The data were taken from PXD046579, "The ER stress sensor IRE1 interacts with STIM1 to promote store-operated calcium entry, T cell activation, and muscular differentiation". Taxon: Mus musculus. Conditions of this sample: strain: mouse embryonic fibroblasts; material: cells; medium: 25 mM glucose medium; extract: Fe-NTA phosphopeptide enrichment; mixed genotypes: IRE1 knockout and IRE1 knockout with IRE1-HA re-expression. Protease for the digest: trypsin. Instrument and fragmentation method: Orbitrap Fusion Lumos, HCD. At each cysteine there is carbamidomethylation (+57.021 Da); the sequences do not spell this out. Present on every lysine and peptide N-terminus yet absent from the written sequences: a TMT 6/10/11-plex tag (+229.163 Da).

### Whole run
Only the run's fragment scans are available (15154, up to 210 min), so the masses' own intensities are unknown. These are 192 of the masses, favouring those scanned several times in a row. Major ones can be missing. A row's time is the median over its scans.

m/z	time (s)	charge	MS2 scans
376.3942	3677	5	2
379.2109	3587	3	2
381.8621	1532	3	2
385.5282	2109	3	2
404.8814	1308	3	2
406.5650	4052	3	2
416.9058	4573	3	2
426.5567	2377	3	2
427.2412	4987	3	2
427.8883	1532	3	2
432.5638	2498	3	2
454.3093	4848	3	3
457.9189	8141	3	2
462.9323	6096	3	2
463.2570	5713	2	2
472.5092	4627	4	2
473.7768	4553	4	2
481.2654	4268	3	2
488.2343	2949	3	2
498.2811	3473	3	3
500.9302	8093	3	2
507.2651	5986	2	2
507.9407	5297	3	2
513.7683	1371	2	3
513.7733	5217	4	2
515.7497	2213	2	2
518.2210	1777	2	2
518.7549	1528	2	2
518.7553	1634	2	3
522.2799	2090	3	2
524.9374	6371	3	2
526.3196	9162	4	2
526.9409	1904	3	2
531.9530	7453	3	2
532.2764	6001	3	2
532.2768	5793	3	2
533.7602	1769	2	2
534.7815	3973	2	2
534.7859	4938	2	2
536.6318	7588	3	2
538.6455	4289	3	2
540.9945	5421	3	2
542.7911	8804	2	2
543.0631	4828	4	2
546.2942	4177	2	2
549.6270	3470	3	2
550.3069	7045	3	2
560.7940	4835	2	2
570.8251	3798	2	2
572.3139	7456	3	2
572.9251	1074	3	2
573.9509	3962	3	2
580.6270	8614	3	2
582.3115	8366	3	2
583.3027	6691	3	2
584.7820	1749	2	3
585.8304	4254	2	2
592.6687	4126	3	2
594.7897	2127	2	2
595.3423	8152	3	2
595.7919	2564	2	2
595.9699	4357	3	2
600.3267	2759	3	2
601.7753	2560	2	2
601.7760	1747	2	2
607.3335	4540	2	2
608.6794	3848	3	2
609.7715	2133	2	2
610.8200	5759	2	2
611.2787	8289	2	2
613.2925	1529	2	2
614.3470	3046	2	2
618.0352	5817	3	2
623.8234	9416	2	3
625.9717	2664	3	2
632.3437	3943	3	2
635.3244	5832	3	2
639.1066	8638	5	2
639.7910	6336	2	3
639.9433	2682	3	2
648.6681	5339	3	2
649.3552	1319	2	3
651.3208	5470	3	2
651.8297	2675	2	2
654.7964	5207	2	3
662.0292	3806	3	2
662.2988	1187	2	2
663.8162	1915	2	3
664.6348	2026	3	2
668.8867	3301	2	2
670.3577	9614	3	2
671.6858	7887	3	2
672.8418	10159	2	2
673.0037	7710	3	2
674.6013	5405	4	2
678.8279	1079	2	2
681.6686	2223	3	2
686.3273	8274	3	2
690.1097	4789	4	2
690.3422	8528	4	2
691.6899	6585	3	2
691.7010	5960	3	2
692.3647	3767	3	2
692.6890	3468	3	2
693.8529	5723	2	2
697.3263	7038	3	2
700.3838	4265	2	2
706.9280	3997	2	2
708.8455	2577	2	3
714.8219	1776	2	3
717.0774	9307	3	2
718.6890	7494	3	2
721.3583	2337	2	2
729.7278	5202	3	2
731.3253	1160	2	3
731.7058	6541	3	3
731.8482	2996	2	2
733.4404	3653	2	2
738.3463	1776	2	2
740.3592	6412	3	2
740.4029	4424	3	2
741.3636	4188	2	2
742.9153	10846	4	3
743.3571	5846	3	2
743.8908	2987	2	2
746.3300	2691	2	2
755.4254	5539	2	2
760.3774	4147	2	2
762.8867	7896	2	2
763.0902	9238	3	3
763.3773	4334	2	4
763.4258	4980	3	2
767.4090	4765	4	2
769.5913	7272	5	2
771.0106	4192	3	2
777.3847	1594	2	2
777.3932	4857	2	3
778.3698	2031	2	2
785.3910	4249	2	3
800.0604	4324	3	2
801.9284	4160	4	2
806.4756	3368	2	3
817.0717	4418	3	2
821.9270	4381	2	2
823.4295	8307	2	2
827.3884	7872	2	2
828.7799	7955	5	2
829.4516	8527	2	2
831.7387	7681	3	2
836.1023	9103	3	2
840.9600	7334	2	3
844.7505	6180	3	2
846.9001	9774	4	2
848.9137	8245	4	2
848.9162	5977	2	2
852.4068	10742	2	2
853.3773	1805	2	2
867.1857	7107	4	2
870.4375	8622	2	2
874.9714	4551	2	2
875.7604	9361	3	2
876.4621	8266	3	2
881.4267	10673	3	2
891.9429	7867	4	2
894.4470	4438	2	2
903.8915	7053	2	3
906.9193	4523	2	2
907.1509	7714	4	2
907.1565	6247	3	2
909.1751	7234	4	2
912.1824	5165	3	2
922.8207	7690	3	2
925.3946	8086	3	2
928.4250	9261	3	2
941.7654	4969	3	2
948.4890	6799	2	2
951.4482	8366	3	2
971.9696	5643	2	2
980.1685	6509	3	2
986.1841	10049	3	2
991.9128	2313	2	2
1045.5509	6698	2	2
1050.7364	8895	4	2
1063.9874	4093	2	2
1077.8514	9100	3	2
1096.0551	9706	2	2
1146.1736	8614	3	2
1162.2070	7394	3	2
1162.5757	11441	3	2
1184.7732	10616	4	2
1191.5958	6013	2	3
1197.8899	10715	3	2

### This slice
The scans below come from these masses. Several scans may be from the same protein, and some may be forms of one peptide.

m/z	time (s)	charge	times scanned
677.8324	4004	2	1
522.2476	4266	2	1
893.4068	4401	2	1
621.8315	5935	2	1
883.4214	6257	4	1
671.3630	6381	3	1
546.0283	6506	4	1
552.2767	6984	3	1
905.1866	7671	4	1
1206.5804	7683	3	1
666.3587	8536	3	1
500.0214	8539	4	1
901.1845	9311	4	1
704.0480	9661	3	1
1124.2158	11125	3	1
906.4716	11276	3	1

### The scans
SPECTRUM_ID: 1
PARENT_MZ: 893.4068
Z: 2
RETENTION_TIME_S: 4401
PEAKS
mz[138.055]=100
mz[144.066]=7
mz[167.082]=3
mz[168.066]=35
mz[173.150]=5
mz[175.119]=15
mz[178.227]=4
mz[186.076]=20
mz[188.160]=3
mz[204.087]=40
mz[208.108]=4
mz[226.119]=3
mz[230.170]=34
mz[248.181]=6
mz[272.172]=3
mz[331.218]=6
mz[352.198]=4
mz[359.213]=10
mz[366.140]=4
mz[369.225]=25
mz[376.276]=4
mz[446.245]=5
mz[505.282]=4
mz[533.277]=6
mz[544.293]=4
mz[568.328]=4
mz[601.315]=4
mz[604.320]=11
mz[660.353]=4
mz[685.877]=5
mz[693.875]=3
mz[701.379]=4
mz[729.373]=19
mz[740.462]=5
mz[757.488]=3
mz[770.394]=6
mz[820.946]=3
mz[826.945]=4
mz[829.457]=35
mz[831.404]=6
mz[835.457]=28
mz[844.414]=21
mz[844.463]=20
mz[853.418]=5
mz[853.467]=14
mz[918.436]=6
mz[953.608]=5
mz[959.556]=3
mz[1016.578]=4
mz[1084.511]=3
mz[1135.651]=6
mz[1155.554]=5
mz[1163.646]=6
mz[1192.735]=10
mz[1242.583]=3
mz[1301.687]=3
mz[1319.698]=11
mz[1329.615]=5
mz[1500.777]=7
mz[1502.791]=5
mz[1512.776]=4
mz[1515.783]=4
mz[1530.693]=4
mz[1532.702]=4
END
Labelled peaks: 175.119 y1; 604.320 y5; 359.213 b1; 446.245 b2; 533.277 b3; 831.404 b6; 918.436 b7; 770.394 y7-H3PO4; 1155.554 y11-H3PO4; 1242.583 y12-H3PO4; 1329.615 y13-H3PO4; 1084.511 b9-H3PO4; 331.218 a1; 505.282 a3; 844.414 p-H3PO4(2+); 230.170 cleaved tag
Possible sequences:
* ESSPSNSPS(ph)PQGFR [firm]

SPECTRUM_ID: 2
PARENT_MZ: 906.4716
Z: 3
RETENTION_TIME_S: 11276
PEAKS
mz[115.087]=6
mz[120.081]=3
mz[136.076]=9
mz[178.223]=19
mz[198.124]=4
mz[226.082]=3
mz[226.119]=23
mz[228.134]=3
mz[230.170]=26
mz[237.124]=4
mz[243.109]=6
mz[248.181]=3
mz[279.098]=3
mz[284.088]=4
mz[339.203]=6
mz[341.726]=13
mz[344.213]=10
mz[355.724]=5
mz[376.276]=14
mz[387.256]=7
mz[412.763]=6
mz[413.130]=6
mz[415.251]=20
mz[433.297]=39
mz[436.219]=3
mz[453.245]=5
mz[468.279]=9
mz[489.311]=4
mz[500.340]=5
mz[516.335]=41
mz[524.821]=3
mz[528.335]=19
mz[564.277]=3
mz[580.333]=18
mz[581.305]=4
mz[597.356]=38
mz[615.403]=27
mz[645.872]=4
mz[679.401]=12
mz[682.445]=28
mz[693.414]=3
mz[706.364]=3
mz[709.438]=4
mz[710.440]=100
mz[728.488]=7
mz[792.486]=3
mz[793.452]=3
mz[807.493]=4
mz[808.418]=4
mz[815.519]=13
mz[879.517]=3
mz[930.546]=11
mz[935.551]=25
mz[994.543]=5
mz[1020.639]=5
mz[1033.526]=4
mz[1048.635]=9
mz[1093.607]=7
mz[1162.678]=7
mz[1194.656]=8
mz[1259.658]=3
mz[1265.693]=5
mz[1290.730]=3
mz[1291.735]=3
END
Labelled peaks: 376.276 y1; 433.297 y2; 580.333 y3; 679.401 y4; 792.486 y5; 879.517 y6; 994.543 y7; 344.213 b1; 415.251 b2; 528.335 b3; 808.418 b5; 1033.526 b7; 516.335 y3-CH4SO; 615.403 y4-CH4SO; 728.488 y5-CH4SO; 815.519 y6-CH4SO; 930.546 y7-CH4SO; 1093.607 y8-CH4SO; 1194.656 y9-CH4SO; 1265.693 y10-CH4SO; 597.356 b4-H3PO4; 710.440 b5-H3PO4; 807.493 b6-H3PO4; 935.551 b7-H3PO4; 1048.635 b8-H3PO4; 1162.678 b9-H3PO4; 1290.730 b10-H3PO4; 387.256 a2; 500.340 a3; 198.124 internal-PQ-CO; 226.119 internal-PQ; 228.134 internal-LN; 243.109 internal-NQ; 279.098 internal-YD; 339.203 internal-LPQ; 453.245 internal-PQLN; 581.305 internal-PQLNQ; 136.076 Y immonium; 230.170 cleaved tag; 1291.735 b10-H3PO4 M+1
Possible sequences:
* NAIS(ph)LPQLNQATYDSLVM(ox)GK [firm]

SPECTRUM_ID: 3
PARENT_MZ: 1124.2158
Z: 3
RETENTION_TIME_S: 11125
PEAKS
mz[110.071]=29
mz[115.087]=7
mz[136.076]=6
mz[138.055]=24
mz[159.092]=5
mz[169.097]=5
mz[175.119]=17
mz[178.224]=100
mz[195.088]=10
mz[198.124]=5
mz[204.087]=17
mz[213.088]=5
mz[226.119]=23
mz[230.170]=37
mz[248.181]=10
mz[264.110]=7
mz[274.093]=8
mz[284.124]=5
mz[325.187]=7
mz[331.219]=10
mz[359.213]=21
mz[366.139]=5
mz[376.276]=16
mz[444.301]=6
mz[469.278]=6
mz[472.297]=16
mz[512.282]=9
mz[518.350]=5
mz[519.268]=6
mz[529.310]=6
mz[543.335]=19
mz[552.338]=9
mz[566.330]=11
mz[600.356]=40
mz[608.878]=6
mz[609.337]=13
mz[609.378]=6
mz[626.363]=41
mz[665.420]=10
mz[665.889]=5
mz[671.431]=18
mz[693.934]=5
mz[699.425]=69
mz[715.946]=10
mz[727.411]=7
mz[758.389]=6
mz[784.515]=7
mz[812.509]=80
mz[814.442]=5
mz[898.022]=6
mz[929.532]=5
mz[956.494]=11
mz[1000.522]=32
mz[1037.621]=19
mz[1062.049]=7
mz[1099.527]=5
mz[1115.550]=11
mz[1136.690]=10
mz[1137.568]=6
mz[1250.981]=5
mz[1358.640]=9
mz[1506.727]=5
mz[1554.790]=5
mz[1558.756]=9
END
Labelled peaks: 175.119 y1; 529.310 y5; 626.363 y6; 727.411 y7; 814.442 y8; 1000.522 y9; 1115.550 y10; 1358.640 y12; 1558.756 y14; 1506.727 y27(2+); 359.213 b1; 472.297 b2; 543.335 b3; 600.356 b4; 699.425 b5; 812.509 b6; 1037.621 b8; 1136.690 b9; 665.889 b11(2+); 512.282 y5-NH3; 609.337 y6-NH3; 331.219 a1; 444.301 a2; 671.431 a5; 784.515 a6; 169.097 internal-PA; 195.088 internal-HG; 198.124 internal-PQ-CO; 226.119 internal-PQ; 325.187 internal-PQV; 519.268 internal-PQVHG; 110.071 H immonium; 159.092 W immonium; 230.170 cleaved tag
Possible sequences:
* ELAGVLPQVHGS(ph)WESLNEDWSTPPASVR [good]
* ELAGVLPQVHGSWES(ph)LNEDWSTPPASVR [speculative]
The site of the modification is ambiguous.

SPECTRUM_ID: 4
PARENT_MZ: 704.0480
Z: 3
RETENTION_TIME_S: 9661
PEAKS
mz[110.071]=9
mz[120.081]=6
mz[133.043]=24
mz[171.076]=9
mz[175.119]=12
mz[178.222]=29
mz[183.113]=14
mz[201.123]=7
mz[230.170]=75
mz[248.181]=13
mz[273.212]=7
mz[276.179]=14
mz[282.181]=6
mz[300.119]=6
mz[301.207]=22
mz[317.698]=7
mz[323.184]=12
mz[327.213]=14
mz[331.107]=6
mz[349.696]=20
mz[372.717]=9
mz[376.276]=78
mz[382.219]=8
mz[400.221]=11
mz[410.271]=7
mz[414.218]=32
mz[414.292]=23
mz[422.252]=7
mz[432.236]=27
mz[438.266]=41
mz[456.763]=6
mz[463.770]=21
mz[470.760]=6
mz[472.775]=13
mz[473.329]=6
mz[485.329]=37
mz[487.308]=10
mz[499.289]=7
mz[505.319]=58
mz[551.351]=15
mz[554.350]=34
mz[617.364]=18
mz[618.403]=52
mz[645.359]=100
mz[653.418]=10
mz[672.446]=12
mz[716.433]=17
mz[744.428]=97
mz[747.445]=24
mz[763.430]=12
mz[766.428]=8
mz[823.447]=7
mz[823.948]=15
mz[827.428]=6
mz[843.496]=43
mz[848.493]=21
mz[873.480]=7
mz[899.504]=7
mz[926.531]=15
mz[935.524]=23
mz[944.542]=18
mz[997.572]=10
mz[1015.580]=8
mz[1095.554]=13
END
Labelled peaks: 376.276 y1; 505.319 y2; 618.403 y3; 747.445 y4; 848.493 y5; 935.524 y6; 1095.554 y7; 301.207 b1; 414.292 b2; 485.329 b3; 645.359 b4; 744.428 b5; 843.496 b6; 944.542 b7; 1015.580 b8; 487.308 y2-H2O; 926.531 b7-H2O; 997.572 b8-H2O; 273.212 a1; 617.364 a4; 716.433 a5; 183.113 internal-VT-H2O; 201.123 internal-VT; 133.043 C(cam) immonium; 230.170 cleaved tag
Possible sequences:
* AIACVVTACSTELEK [firm]

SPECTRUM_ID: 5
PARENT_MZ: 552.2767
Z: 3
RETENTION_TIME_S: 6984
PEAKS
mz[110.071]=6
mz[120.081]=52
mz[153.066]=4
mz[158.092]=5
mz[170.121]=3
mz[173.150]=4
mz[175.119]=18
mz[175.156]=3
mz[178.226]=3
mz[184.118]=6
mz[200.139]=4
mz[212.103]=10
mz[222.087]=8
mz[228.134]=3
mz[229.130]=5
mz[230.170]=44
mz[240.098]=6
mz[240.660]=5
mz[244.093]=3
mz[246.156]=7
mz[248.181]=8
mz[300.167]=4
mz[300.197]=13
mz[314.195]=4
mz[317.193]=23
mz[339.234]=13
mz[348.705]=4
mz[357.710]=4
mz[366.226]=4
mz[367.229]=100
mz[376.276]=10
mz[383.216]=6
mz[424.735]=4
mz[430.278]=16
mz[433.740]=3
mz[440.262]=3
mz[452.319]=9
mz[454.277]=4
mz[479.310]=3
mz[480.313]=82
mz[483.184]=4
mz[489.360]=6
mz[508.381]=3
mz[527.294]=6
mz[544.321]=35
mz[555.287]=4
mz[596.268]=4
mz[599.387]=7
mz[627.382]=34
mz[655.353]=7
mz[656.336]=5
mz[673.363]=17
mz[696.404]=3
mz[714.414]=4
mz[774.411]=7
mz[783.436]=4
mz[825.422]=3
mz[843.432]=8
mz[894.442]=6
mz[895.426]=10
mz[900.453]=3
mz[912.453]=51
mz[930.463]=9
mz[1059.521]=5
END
Labelled peaks: 175.119 y1; 246.156 y2; 317.193 y3; 430.278 y4; 544.321 y5; 673.363 y6; 774.411 y7; 367.229 b1; 184.118 b1(2+); 480.313 b2; 240.660 b2(2+); 627.382 b3; 314.195 b3(2+); 714.414 b4; 357.710 b4(2+); 158.092 y1-NH3; 229.130 y2-NH3; 300.167 y3-NH3; 527.294 y5-NH3; 655.353 y6-H2O; 656.336 y6-NH3; 843.432 y8-H3PO4; 930.463 y9-H3PO4; 696.404 b4-H2O; 348.705 b4-H2O(2+); 783.436 b5-H3PO4; 339.234 a1; 452.319 a2; 599.387 a3; 200.139 internal-NL-CO; 228.134 internal-NL; 244.093 internal-EN; 110.071 H immonium; 120.081 F immonium; 230.170 cleaved tag
Possible sequences:
* HLFSS(ph)TENLAAR [good]

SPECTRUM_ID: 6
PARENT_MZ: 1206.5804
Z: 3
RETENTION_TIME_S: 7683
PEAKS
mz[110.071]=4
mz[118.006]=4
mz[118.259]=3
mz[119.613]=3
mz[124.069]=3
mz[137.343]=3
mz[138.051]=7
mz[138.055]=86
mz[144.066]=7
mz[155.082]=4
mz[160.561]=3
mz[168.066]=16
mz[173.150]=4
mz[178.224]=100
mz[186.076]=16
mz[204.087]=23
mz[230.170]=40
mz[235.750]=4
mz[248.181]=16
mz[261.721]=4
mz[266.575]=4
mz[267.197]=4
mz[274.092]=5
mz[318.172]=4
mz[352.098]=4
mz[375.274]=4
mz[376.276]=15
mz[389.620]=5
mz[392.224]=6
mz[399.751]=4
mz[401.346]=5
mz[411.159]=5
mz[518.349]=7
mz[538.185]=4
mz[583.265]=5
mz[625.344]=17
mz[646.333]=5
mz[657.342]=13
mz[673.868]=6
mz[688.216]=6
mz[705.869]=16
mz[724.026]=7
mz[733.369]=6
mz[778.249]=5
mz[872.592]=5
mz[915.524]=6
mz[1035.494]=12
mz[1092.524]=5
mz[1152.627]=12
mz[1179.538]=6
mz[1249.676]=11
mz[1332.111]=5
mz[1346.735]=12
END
Labelled peaks: 376.276 y1; 518.349 y3; 915.524 y6; 657.342 y10(2+); 705.869 y11(2+); 646.333 b4; 733.369 b5; 1035.494 b8; 1092.524 b9; 1179.538 b10; 1152.627 y9-CH4SO; 1249.676 y10-CH4SO; 625.344 y10-CH4SO(2+); 1346.735 y11-CH4SO; 673.868 y11-CH4SO(2+); 230.170 cleaved tag
Possible sequences:
* QNSSSSSQGSSSNSGGGSGIPQPPPGM(ox)SFYAAK [good]

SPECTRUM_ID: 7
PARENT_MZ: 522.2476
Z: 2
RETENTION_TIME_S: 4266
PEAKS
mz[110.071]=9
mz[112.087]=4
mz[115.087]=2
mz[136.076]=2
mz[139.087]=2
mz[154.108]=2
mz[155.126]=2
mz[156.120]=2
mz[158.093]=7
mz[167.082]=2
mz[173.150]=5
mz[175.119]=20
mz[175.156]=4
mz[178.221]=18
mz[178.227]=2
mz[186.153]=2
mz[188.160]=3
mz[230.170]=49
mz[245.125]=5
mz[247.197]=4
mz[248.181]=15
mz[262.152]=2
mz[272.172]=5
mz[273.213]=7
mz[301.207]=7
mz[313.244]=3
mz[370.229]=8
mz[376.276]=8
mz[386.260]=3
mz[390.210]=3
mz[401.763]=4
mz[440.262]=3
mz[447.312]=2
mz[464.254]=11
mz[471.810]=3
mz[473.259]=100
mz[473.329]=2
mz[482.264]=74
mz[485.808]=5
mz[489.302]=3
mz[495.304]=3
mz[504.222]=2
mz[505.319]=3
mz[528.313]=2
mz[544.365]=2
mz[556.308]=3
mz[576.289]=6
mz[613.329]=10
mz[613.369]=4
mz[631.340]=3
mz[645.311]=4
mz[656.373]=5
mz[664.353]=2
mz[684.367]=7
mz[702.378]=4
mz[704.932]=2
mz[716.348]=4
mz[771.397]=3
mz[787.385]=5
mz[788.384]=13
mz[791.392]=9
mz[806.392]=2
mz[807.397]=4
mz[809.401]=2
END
Labelled peaks: 175.119 y1; 262.152 y2; 390.210 y4; 576.289 y5; 301.207 b1; 158.093 y1-NH3; 245.125 y2-NH3; 645.311 y6-H3PO4; 370.229 b2-H3PO4; 556.308 b3-H3PO4; 613.329 b4-H3PO4; 684.367 b5-H3PO4; 771.397 b6-H3PO4; 273.213 a1; 473.259 p-H3PO4(2+); 112.087 R-NH3 immonium; 230.170 cleaved tag
Possible sequences:
* AS(ph)WGASR [firm]

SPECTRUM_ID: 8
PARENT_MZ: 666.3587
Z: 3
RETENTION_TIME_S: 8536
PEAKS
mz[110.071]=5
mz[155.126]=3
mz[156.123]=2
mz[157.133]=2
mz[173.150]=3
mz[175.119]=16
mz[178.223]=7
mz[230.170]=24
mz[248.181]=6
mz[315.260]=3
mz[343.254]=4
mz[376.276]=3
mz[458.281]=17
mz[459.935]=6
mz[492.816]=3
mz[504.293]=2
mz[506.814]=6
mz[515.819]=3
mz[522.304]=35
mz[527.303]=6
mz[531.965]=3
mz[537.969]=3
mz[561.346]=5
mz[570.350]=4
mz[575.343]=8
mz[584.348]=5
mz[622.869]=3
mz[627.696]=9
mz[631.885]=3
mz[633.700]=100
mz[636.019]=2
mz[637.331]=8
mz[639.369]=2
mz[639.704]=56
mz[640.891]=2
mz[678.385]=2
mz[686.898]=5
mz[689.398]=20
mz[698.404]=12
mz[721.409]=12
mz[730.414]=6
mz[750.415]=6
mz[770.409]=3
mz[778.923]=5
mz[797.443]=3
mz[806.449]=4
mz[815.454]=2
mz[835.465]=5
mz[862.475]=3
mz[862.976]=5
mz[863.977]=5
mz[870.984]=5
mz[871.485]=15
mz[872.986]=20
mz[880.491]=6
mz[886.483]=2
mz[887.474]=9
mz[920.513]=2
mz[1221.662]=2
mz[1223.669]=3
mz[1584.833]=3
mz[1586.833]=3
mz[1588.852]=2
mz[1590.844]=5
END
Labelled peaks: 175.119 y1; 522.304 y4; 637.331 y5; 750.415 y6; 887.474 y7; 622.869 y8(2+); 686.898 y9(2+); 343.254 b1; 458.281 b2; 504.293 y4-H2O; 678.385 y9-NH3(2+); 721.409 y10-H3PO4(2+); 778.923 y11-H3PO4(2+); 527.303 b3-H3PO4; 506.814 b5-H3PO4(2+); 575.343 b6-H3PO4(2+); 631.885 b7-H3PO4(2+); 689.398 b8-H3PO4(2+); 806.449 b10-H3PO4(2+); 315.260 a1; 633.700 p-H3PO4(3+); 110.071 H immonium; 230.170 cleaved tag
Possible sequences:
* LDS(ph)QKHIDFSLR [firm]

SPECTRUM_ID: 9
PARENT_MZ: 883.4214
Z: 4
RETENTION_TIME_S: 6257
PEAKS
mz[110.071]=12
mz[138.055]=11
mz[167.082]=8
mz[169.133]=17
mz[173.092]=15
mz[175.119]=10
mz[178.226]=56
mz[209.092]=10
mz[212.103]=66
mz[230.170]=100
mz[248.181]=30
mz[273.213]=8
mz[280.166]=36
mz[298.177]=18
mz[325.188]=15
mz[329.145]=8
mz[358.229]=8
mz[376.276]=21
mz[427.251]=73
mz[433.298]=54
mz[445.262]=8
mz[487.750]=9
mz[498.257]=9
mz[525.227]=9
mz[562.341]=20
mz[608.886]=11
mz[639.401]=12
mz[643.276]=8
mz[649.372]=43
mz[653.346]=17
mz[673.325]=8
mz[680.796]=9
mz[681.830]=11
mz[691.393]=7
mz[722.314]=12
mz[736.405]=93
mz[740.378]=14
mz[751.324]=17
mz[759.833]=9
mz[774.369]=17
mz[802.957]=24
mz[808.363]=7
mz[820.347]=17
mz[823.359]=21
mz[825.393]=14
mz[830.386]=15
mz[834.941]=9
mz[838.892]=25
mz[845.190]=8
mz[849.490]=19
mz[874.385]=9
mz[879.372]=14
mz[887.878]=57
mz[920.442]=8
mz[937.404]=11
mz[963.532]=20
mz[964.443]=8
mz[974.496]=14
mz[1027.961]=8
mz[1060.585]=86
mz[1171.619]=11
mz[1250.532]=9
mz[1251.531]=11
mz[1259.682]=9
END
Labelled peaks: 376.276 y1; 433.298 y2; 562.341 y3; 649.372 y4; 325.188 y4(2+); 736.405 y5; 849.490 y6; 963.532 y7; 1060.585 y8; 1259.682 y10; 358.229 b2; 525.227 b3; 751.324 b5; 823.359 b14(2+); 887.878 b15(2+); 1171.619 y9-NH3; 427.251 b3-H3PO4; 653.346 b5-H3PO4; 740.378 b6-H3PO4; 820.347 b6-H2O; 974.496 b8-H3PO4; 487.750 b8-H3PO4(2+); 681.830 b12-H3PO4(2+); 774.369 b14-H3PO4(2+); 838.892 b15-H3PO4(2+); 879.372 b15-NH3(2+); 273.213 a1; 173.092 internal-TA; 212.103 internal-PN; 280.166 internal-PVT-H2O; 298.177 internal-PVT; 329.145 internal-EAQ; 498.257 internal-PVTAE; 110.071 H immonium; 230.170 cleaved tag
Possible sequences:
* AGS(ph)PESPHTEGTGQEPVTAEAQPNISSEGK [firm]

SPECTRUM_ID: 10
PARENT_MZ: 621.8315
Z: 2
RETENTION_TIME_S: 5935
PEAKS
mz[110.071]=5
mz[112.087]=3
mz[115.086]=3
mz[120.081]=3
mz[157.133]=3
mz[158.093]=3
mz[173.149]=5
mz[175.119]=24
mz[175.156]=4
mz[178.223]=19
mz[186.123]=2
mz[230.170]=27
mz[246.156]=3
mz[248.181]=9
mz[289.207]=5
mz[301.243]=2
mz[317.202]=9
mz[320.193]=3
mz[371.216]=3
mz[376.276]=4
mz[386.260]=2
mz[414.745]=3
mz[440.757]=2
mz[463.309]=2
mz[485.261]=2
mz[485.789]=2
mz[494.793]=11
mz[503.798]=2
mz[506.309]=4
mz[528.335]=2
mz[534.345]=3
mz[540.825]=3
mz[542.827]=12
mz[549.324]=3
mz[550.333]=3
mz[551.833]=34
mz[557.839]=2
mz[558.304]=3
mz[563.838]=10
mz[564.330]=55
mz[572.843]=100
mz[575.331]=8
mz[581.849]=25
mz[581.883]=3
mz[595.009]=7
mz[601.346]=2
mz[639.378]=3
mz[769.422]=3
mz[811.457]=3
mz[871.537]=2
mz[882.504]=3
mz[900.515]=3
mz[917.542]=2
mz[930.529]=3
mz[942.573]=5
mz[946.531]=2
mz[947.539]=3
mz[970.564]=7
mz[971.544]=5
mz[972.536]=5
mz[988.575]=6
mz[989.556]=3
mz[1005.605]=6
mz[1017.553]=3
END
Labelled peaks: 175.119 y1; 246.156 y2; 506.309 y4; 317.202 b1; 158.093 y1-NH3; 575.331 y5-H3PO4; 414.745 y7-H3PO4(2+); 639.378 b4-H3PO4; 320.193 b4-H3PO4(2+); 970.564 b7-H3PO4; 485.789 b7-H3PO4(2+); 289.207 a1; 386.260 a2; 572.843 p-H3PO4(2+); 112.087 R-NH3 immonium; 120.081 F immonium; 230.170 cleaved tag
Possible sequences:
* SPRS(ph)FLAR [firm]

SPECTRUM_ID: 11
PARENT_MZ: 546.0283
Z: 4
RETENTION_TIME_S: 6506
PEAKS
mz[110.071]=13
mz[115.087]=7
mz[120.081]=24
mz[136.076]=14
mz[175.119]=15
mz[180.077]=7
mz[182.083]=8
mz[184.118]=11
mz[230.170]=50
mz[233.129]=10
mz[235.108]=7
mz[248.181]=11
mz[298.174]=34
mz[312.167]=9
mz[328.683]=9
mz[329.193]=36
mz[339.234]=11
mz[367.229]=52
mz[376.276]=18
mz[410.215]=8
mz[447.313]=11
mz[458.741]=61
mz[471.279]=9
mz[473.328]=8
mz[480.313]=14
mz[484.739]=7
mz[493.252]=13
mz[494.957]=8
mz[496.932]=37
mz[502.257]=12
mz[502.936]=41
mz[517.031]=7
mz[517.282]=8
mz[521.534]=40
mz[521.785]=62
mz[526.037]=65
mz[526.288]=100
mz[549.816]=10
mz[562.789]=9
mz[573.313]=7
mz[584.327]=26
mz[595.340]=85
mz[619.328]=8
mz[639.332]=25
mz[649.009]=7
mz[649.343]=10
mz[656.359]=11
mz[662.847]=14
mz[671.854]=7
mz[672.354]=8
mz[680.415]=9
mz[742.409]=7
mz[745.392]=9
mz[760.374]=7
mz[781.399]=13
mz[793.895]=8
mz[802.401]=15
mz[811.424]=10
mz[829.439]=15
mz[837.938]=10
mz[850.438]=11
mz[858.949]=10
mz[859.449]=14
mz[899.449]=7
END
Labelled peaks: 175.119 y1; 329.193 y3; 656.359 y7; 328.683 y7(2+); 410.215 y8(2+); 458.741 y9(2+); 367.229 b1; 184.118 b1(2+); 480.313 b2; 595.340 b3; 298.174 b3(2+); 742.409 b4; 829.439 b5; 549.816 b7(2+); 312.167 y3-NH3; 639.332 y7-NH3; 802.401 y8-NH3; 899.449 y9-NH3; 493.252 y10-H3PO4(2+); 858.949 y16-H3PO4(2+); 811.424 b5-H2O; 584.327 b8-H3PO4(2+); 339.234 a1; 521.534 p-H3PO4(4+); 235.108 internal-FS; 110.071 H immonium; 120.081 F immonium; 136.076 Y immonium; 230.170 cleaved tag; 521.785 p-H3PO4(4+) M+1; 859.449 y16-H3PO4(2+) M+1
Possible sequences:
* HIDFSLRS(ph)PYGGGRPGR [firm]

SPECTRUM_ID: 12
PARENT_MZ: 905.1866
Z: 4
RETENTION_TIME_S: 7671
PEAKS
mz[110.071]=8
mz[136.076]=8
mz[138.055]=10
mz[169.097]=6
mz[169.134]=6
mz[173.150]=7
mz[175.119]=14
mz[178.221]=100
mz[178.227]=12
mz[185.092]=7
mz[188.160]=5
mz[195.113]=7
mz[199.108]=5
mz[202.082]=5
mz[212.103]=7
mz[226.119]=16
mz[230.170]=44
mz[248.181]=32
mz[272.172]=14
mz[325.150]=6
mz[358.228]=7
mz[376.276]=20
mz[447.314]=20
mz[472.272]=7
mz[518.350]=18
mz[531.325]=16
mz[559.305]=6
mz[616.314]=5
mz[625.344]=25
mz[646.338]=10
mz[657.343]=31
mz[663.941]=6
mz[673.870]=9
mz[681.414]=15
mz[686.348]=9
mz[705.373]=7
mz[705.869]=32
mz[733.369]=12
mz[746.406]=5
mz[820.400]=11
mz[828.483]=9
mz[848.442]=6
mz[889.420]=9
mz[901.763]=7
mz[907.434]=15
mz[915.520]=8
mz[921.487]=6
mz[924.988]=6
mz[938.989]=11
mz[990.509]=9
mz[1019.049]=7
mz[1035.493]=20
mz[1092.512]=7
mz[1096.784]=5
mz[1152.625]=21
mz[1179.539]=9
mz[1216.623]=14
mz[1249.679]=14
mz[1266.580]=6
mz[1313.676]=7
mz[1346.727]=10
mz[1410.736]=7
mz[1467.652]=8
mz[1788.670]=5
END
Same neutral mass as scan 6, at another charge and at about the same time. Shared peaks include that scan's b8, b9, b10, y1, y3, y6, y10(2+) and y11(2+).
Labelled peaks: 376.276 y1; 447.314 y2; 518.350 y3; 681.414 y4; 828.483 y5; 915.520 y6; 1216.623 y9; 1313.676 y10; 657.343 y10(2+); 1410.736 y11; 705.869 y11(2+); 358.228 b1; 472.272 b2; 559.305 b3; 646.338 b4; 733.369 b5; 820.400 b6; 907.434 b7; 1035.493 b8; 1092.512 b9; 1179.539 b10; 1266.580 b11; 1467.652 b13; 1152.625 y9-CH4SO; 1249.679 y10-CH4SO; 625.344 y10-CH4SO(2+); 1346.727 y11-CH4SO; 673.870 y11-CH4SO(2+); 889.420 b7-H2O; 705.373 a5; 202.082 internal-SGG; 136.076 Y immonium; 230.170 cleaved tag
Possible sequences:
* QNSSSSSQGSSSNSGGGSGIPQPPPGM(ox)SFYAAK [firm]

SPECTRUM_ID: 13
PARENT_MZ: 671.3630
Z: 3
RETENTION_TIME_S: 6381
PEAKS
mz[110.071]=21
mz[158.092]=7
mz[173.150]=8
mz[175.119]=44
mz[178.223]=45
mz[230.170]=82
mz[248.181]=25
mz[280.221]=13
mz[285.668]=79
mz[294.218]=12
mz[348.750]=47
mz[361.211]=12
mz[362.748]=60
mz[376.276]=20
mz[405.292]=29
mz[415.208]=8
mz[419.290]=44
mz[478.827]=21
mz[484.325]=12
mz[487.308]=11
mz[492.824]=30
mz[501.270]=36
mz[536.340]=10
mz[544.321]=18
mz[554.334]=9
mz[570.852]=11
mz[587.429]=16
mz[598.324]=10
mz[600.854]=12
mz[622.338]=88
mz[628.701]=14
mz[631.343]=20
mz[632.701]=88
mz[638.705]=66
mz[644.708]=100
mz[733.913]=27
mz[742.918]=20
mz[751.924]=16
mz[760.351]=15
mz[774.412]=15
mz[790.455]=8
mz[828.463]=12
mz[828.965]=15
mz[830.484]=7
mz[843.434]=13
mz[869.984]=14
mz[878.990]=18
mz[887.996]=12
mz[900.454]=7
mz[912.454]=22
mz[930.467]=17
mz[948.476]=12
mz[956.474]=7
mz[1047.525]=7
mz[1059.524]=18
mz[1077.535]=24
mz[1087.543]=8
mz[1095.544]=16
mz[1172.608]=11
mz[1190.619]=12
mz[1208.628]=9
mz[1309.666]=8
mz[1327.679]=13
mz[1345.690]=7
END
Against scan 5, the neutral mass is about 357.26 Da heavier. The peaks in common include that scan's y1, y5 and y7. Shifted by that mass, divided by the ion's charge: scan 5's b1(2+) to 362.748 (b2(2+) here), b2(2+) to 419.290 (b3(2+) here), b3(2+) to 492.824 (b4(2+) here), b4(2+) to 536.340 (b5(2+) here).
Labelled peaks: 175.119 y1; 544.321 y5; 774.412 y7; 587.429 b1; 294.218 b1(2+); 362.748 b2(2+); 419.290 b3(2+); 492.824 b4(2+); 536.340 b5(2+); 158.092 y1-NH3; 843.434 y8-H3PO4; 930.467 y9-H3PO4; 1077.535 y10-H3PO4; 1190.619 y11-H3PO4; 1327.679 y12-H3PO4; 570.852 b6-H3PO4(2+); 742.918 b9-H3PO4(2+); 638.705 p-H3PO4(3+); 110.071 H immonium; 230.170 cleaved tag
Possible sequences:
* KHLFSS(ph)TENLAAR [firm]

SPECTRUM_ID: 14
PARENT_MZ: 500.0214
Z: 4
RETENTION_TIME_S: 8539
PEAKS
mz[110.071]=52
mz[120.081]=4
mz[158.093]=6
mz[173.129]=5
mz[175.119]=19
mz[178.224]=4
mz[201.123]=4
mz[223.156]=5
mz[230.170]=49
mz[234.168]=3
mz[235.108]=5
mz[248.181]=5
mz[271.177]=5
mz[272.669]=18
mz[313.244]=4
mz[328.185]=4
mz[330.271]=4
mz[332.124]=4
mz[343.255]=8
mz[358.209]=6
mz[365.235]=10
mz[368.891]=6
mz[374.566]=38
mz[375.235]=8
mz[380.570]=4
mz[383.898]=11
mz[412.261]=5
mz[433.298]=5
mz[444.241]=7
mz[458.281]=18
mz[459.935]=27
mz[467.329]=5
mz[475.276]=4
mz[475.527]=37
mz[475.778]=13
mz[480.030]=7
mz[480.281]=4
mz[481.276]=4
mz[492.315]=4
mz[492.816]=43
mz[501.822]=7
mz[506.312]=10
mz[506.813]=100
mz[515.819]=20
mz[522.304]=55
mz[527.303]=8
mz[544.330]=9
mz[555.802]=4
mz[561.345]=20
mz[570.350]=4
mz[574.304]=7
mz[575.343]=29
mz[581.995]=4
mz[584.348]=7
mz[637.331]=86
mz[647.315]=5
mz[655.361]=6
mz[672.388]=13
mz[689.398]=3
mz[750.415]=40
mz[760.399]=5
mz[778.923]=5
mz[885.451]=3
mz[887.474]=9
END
Same neutral mass as scan 8, in a different charge state and at about the same time. Shared peaks include that scan's b1, b2, y1, y4, y5, y6 and y7.
Labelled peaks: 175.119 y1; 375.235 y3; 522.304 y4; 637.331 y5; 750.415 y6; 887.474 y7; 444.241 y7(2+); 343.255 b1; 458.281 b2; 555.802 b5(2+); 158.093 y1-NH3; 271.177 y2-NH3; 358.209 y3-NH3; 778.923 y11-H3PO4(2+); 527.303 b3-H3PO4; 655.361 b4-H3PO4; 506.813 b5-H3PO4(2+); 575.343 b6-H3PO4(2+); 689.398 b8-H3PO4(2+); 475.527 p-H3PO4(4+); 173.129 internal-SL-CO; 201.123 internal-SL; 235.108 internal-FS; 110.071 H immonium; 120.081 F immonium; 230.170 cleaved tag; 475.778 p-H3PO4(4+) M+1
Possible sequences:
* LDS(ph)QKHIDFSLR [firm]

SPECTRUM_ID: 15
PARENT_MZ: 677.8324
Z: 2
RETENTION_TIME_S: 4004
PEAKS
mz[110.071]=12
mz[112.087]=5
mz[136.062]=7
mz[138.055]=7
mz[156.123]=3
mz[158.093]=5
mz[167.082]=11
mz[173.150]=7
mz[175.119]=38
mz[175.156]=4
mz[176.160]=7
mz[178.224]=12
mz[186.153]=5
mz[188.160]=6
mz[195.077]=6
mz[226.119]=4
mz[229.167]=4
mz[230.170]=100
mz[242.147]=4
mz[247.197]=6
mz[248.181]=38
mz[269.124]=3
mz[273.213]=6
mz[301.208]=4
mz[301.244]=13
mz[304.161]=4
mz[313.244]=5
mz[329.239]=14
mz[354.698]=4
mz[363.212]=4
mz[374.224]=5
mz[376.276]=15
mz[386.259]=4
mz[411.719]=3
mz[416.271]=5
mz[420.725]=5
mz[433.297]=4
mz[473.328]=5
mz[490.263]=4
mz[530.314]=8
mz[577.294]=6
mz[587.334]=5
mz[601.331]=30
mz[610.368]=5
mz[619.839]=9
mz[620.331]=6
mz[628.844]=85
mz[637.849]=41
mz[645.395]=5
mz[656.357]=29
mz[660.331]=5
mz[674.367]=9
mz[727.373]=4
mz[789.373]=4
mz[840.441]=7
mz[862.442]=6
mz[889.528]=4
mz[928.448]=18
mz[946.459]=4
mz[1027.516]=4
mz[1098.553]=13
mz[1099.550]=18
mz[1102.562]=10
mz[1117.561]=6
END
Labelled peaks: 175.119 y1; 304.161 y2; 601.331 y5; 329.239 b1; 416.271 b2; 530.314 b3; 587.334 b4; 158.093 y1-NH3; 727.373 y7-H3PO4; 928.448 y9-H3PO4; 656.357 b5-H3PO4; 840.441 b7-H3PO4; 301.244 a1; 628.844 p-H3PO4(2+); 112.087 R-NH3 immonium; 230.170 cleaved tag
Possible sequences:
* VSNGS(ph)PSLER [good]
* VSNGSPS(ph)LER [speculative]
The site of the modification is ambiguous.

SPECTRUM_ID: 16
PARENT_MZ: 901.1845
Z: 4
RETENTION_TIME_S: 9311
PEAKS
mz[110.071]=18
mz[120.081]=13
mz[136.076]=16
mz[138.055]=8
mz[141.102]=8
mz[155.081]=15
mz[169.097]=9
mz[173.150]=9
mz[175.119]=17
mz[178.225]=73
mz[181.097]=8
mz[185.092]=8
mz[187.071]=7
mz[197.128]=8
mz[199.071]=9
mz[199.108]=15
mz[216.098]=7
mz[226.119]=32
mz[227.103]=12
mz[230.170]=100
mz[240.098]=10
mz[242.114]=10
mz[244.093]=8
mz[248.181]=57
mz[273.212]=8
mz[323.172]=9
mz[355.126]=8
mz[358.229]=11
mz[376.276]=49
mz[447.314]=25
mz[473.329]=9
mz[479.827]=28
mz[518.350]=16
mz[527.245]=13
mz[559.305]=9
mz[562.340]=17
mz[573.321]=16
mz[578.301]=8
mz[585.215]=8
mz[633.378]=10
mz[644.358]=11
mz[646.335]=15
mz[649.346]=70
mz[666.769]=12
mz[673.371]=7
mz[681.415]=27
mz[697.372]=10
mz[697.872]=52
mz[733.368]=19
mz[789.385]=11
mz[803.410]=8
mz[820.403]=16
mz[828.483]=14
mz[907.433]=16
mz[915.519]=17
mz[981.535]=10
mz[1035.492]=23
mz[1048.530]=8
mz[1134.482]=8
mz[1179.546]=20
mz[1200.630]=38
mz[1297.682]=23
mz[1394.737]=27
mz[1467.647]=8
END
Against scan 12, this peptide measures about 16.01 Da lighter. The peaks in common include that scan's b10, b13, y1, y2, y3, y4, y5 and y6. Moved by the same mass, divided by the ion's charge: scan 12's y9 to 1200.630, y10 to 1297.682, y10(2+) to 649.346, y11 to 1394.737, y11(2+) to 697.872.
Labelled peaks: 376.276 y1; 447.314 y2; 518.350 y3; 681.415 y4; 828.483 y5; 915.519 y6; 1200.630 y9; 1297.682 y10; 649.346 y10(2+); 1394.737 y11; 697.872 y11(2+); 358.229 b1; 559.305 b3; 646.335 b4; 733.368 b5; 820.403 b6; 907.433 b7; 1035.492 b8; 1179.546 b10; 1467.647 b13; 155.081 internal-PG; 216.098 internal-SQ; 226.119 internal-PQ; 323.172 internal-PQP; 120.081 F immonium; 136.076 Y immonium; 230.170 cleaved tag
Possible sequences:
* QNSSSSSQGSSSNSGGGSGIPQPPPGMSFYAAK [firm]

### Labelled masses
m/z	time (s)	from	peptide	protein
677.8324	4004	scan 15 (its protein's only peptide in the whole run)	VSNGS(ph)PSLER (site uncertain)	Cdkn1b (rests on one peptide)
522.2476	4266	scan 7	AS(ph)WGASR	Cdc42ep1
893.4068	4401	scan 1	ESSPSNSPS(ph)PQGFR	Rab11fip1
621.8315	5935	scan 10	SPRS(ph)FLAR	Cdc42ep1
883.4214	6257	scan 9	AGS(ph)PESPHTEGTGQEPVTAEAQPNISSEGK	Rab11fip1
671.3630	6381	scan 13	KHLFSS(ph)TENLAAR	Rab11fip1
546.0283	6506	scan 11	HIDFSLRS(ph)PYGGGRPGR	Rps9
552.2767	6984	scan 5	HLFSS(ph)TENLAAR	Rab11fip1
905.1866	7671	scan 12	QNSSSSSQGSSSNSGGGSGIPQPPPGM(ox)SFYAAK	Ecpas
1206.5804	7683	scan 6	QNSSSSSQGSSSNSGGGSGIPQPPPGM(ox)SFYAAK	Ecpas
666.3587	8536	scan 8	LDS(ph)QKHIDFSLR	Rps9
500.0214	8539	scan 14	LDS(ph)QKHIDFSLR	Rps9
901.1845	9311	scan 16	QNSSSSSQGSSSNSGGGSGIPQPPPGMSFYAAK	Ecpas
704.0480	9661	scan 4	AIACVVTACSTELEK	Ecpas
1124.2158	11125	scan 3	ELAGVLPQVHGS(ph)WESLNEDWSTPPASVR (site uncertain)	Cdc42ep1
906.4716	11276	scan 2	NAIS(ph)LPQLNQATYDSLVM(ox)GK	Cdc42ep1

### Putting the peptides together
- Scans 1, 5, 9 and 13: 4 peptides of Rab11 family-interacting protein 1 (Rab11fip1, E9Q8L9). These scans cover residues 338-351, 353-365 and 778-807 of its 1166 residues.
- Scans 2, 3, 7 and 10: 4 peptides of Cdc42 effector protein 1 (Cdc42ep1, Q91W92). These scans cover residues 77-84, 118-137, 331-337 and 357-384 of its 409 residues.
- Scans 4, 6, 12 and 16: 2 peptides of Proteasome adapter and scaffold protein ECM29 (Ecpas, Q6PDI5). These scans cover residues 190-222 and 1586-1600 of its 1840 residues.
- Scans 8, 11 and 14: 2 peptides of Small ribosomal subunit protein uS4 (Rps9, Q6ZWN5). These scans cover residues 151-172 of its 194 residues.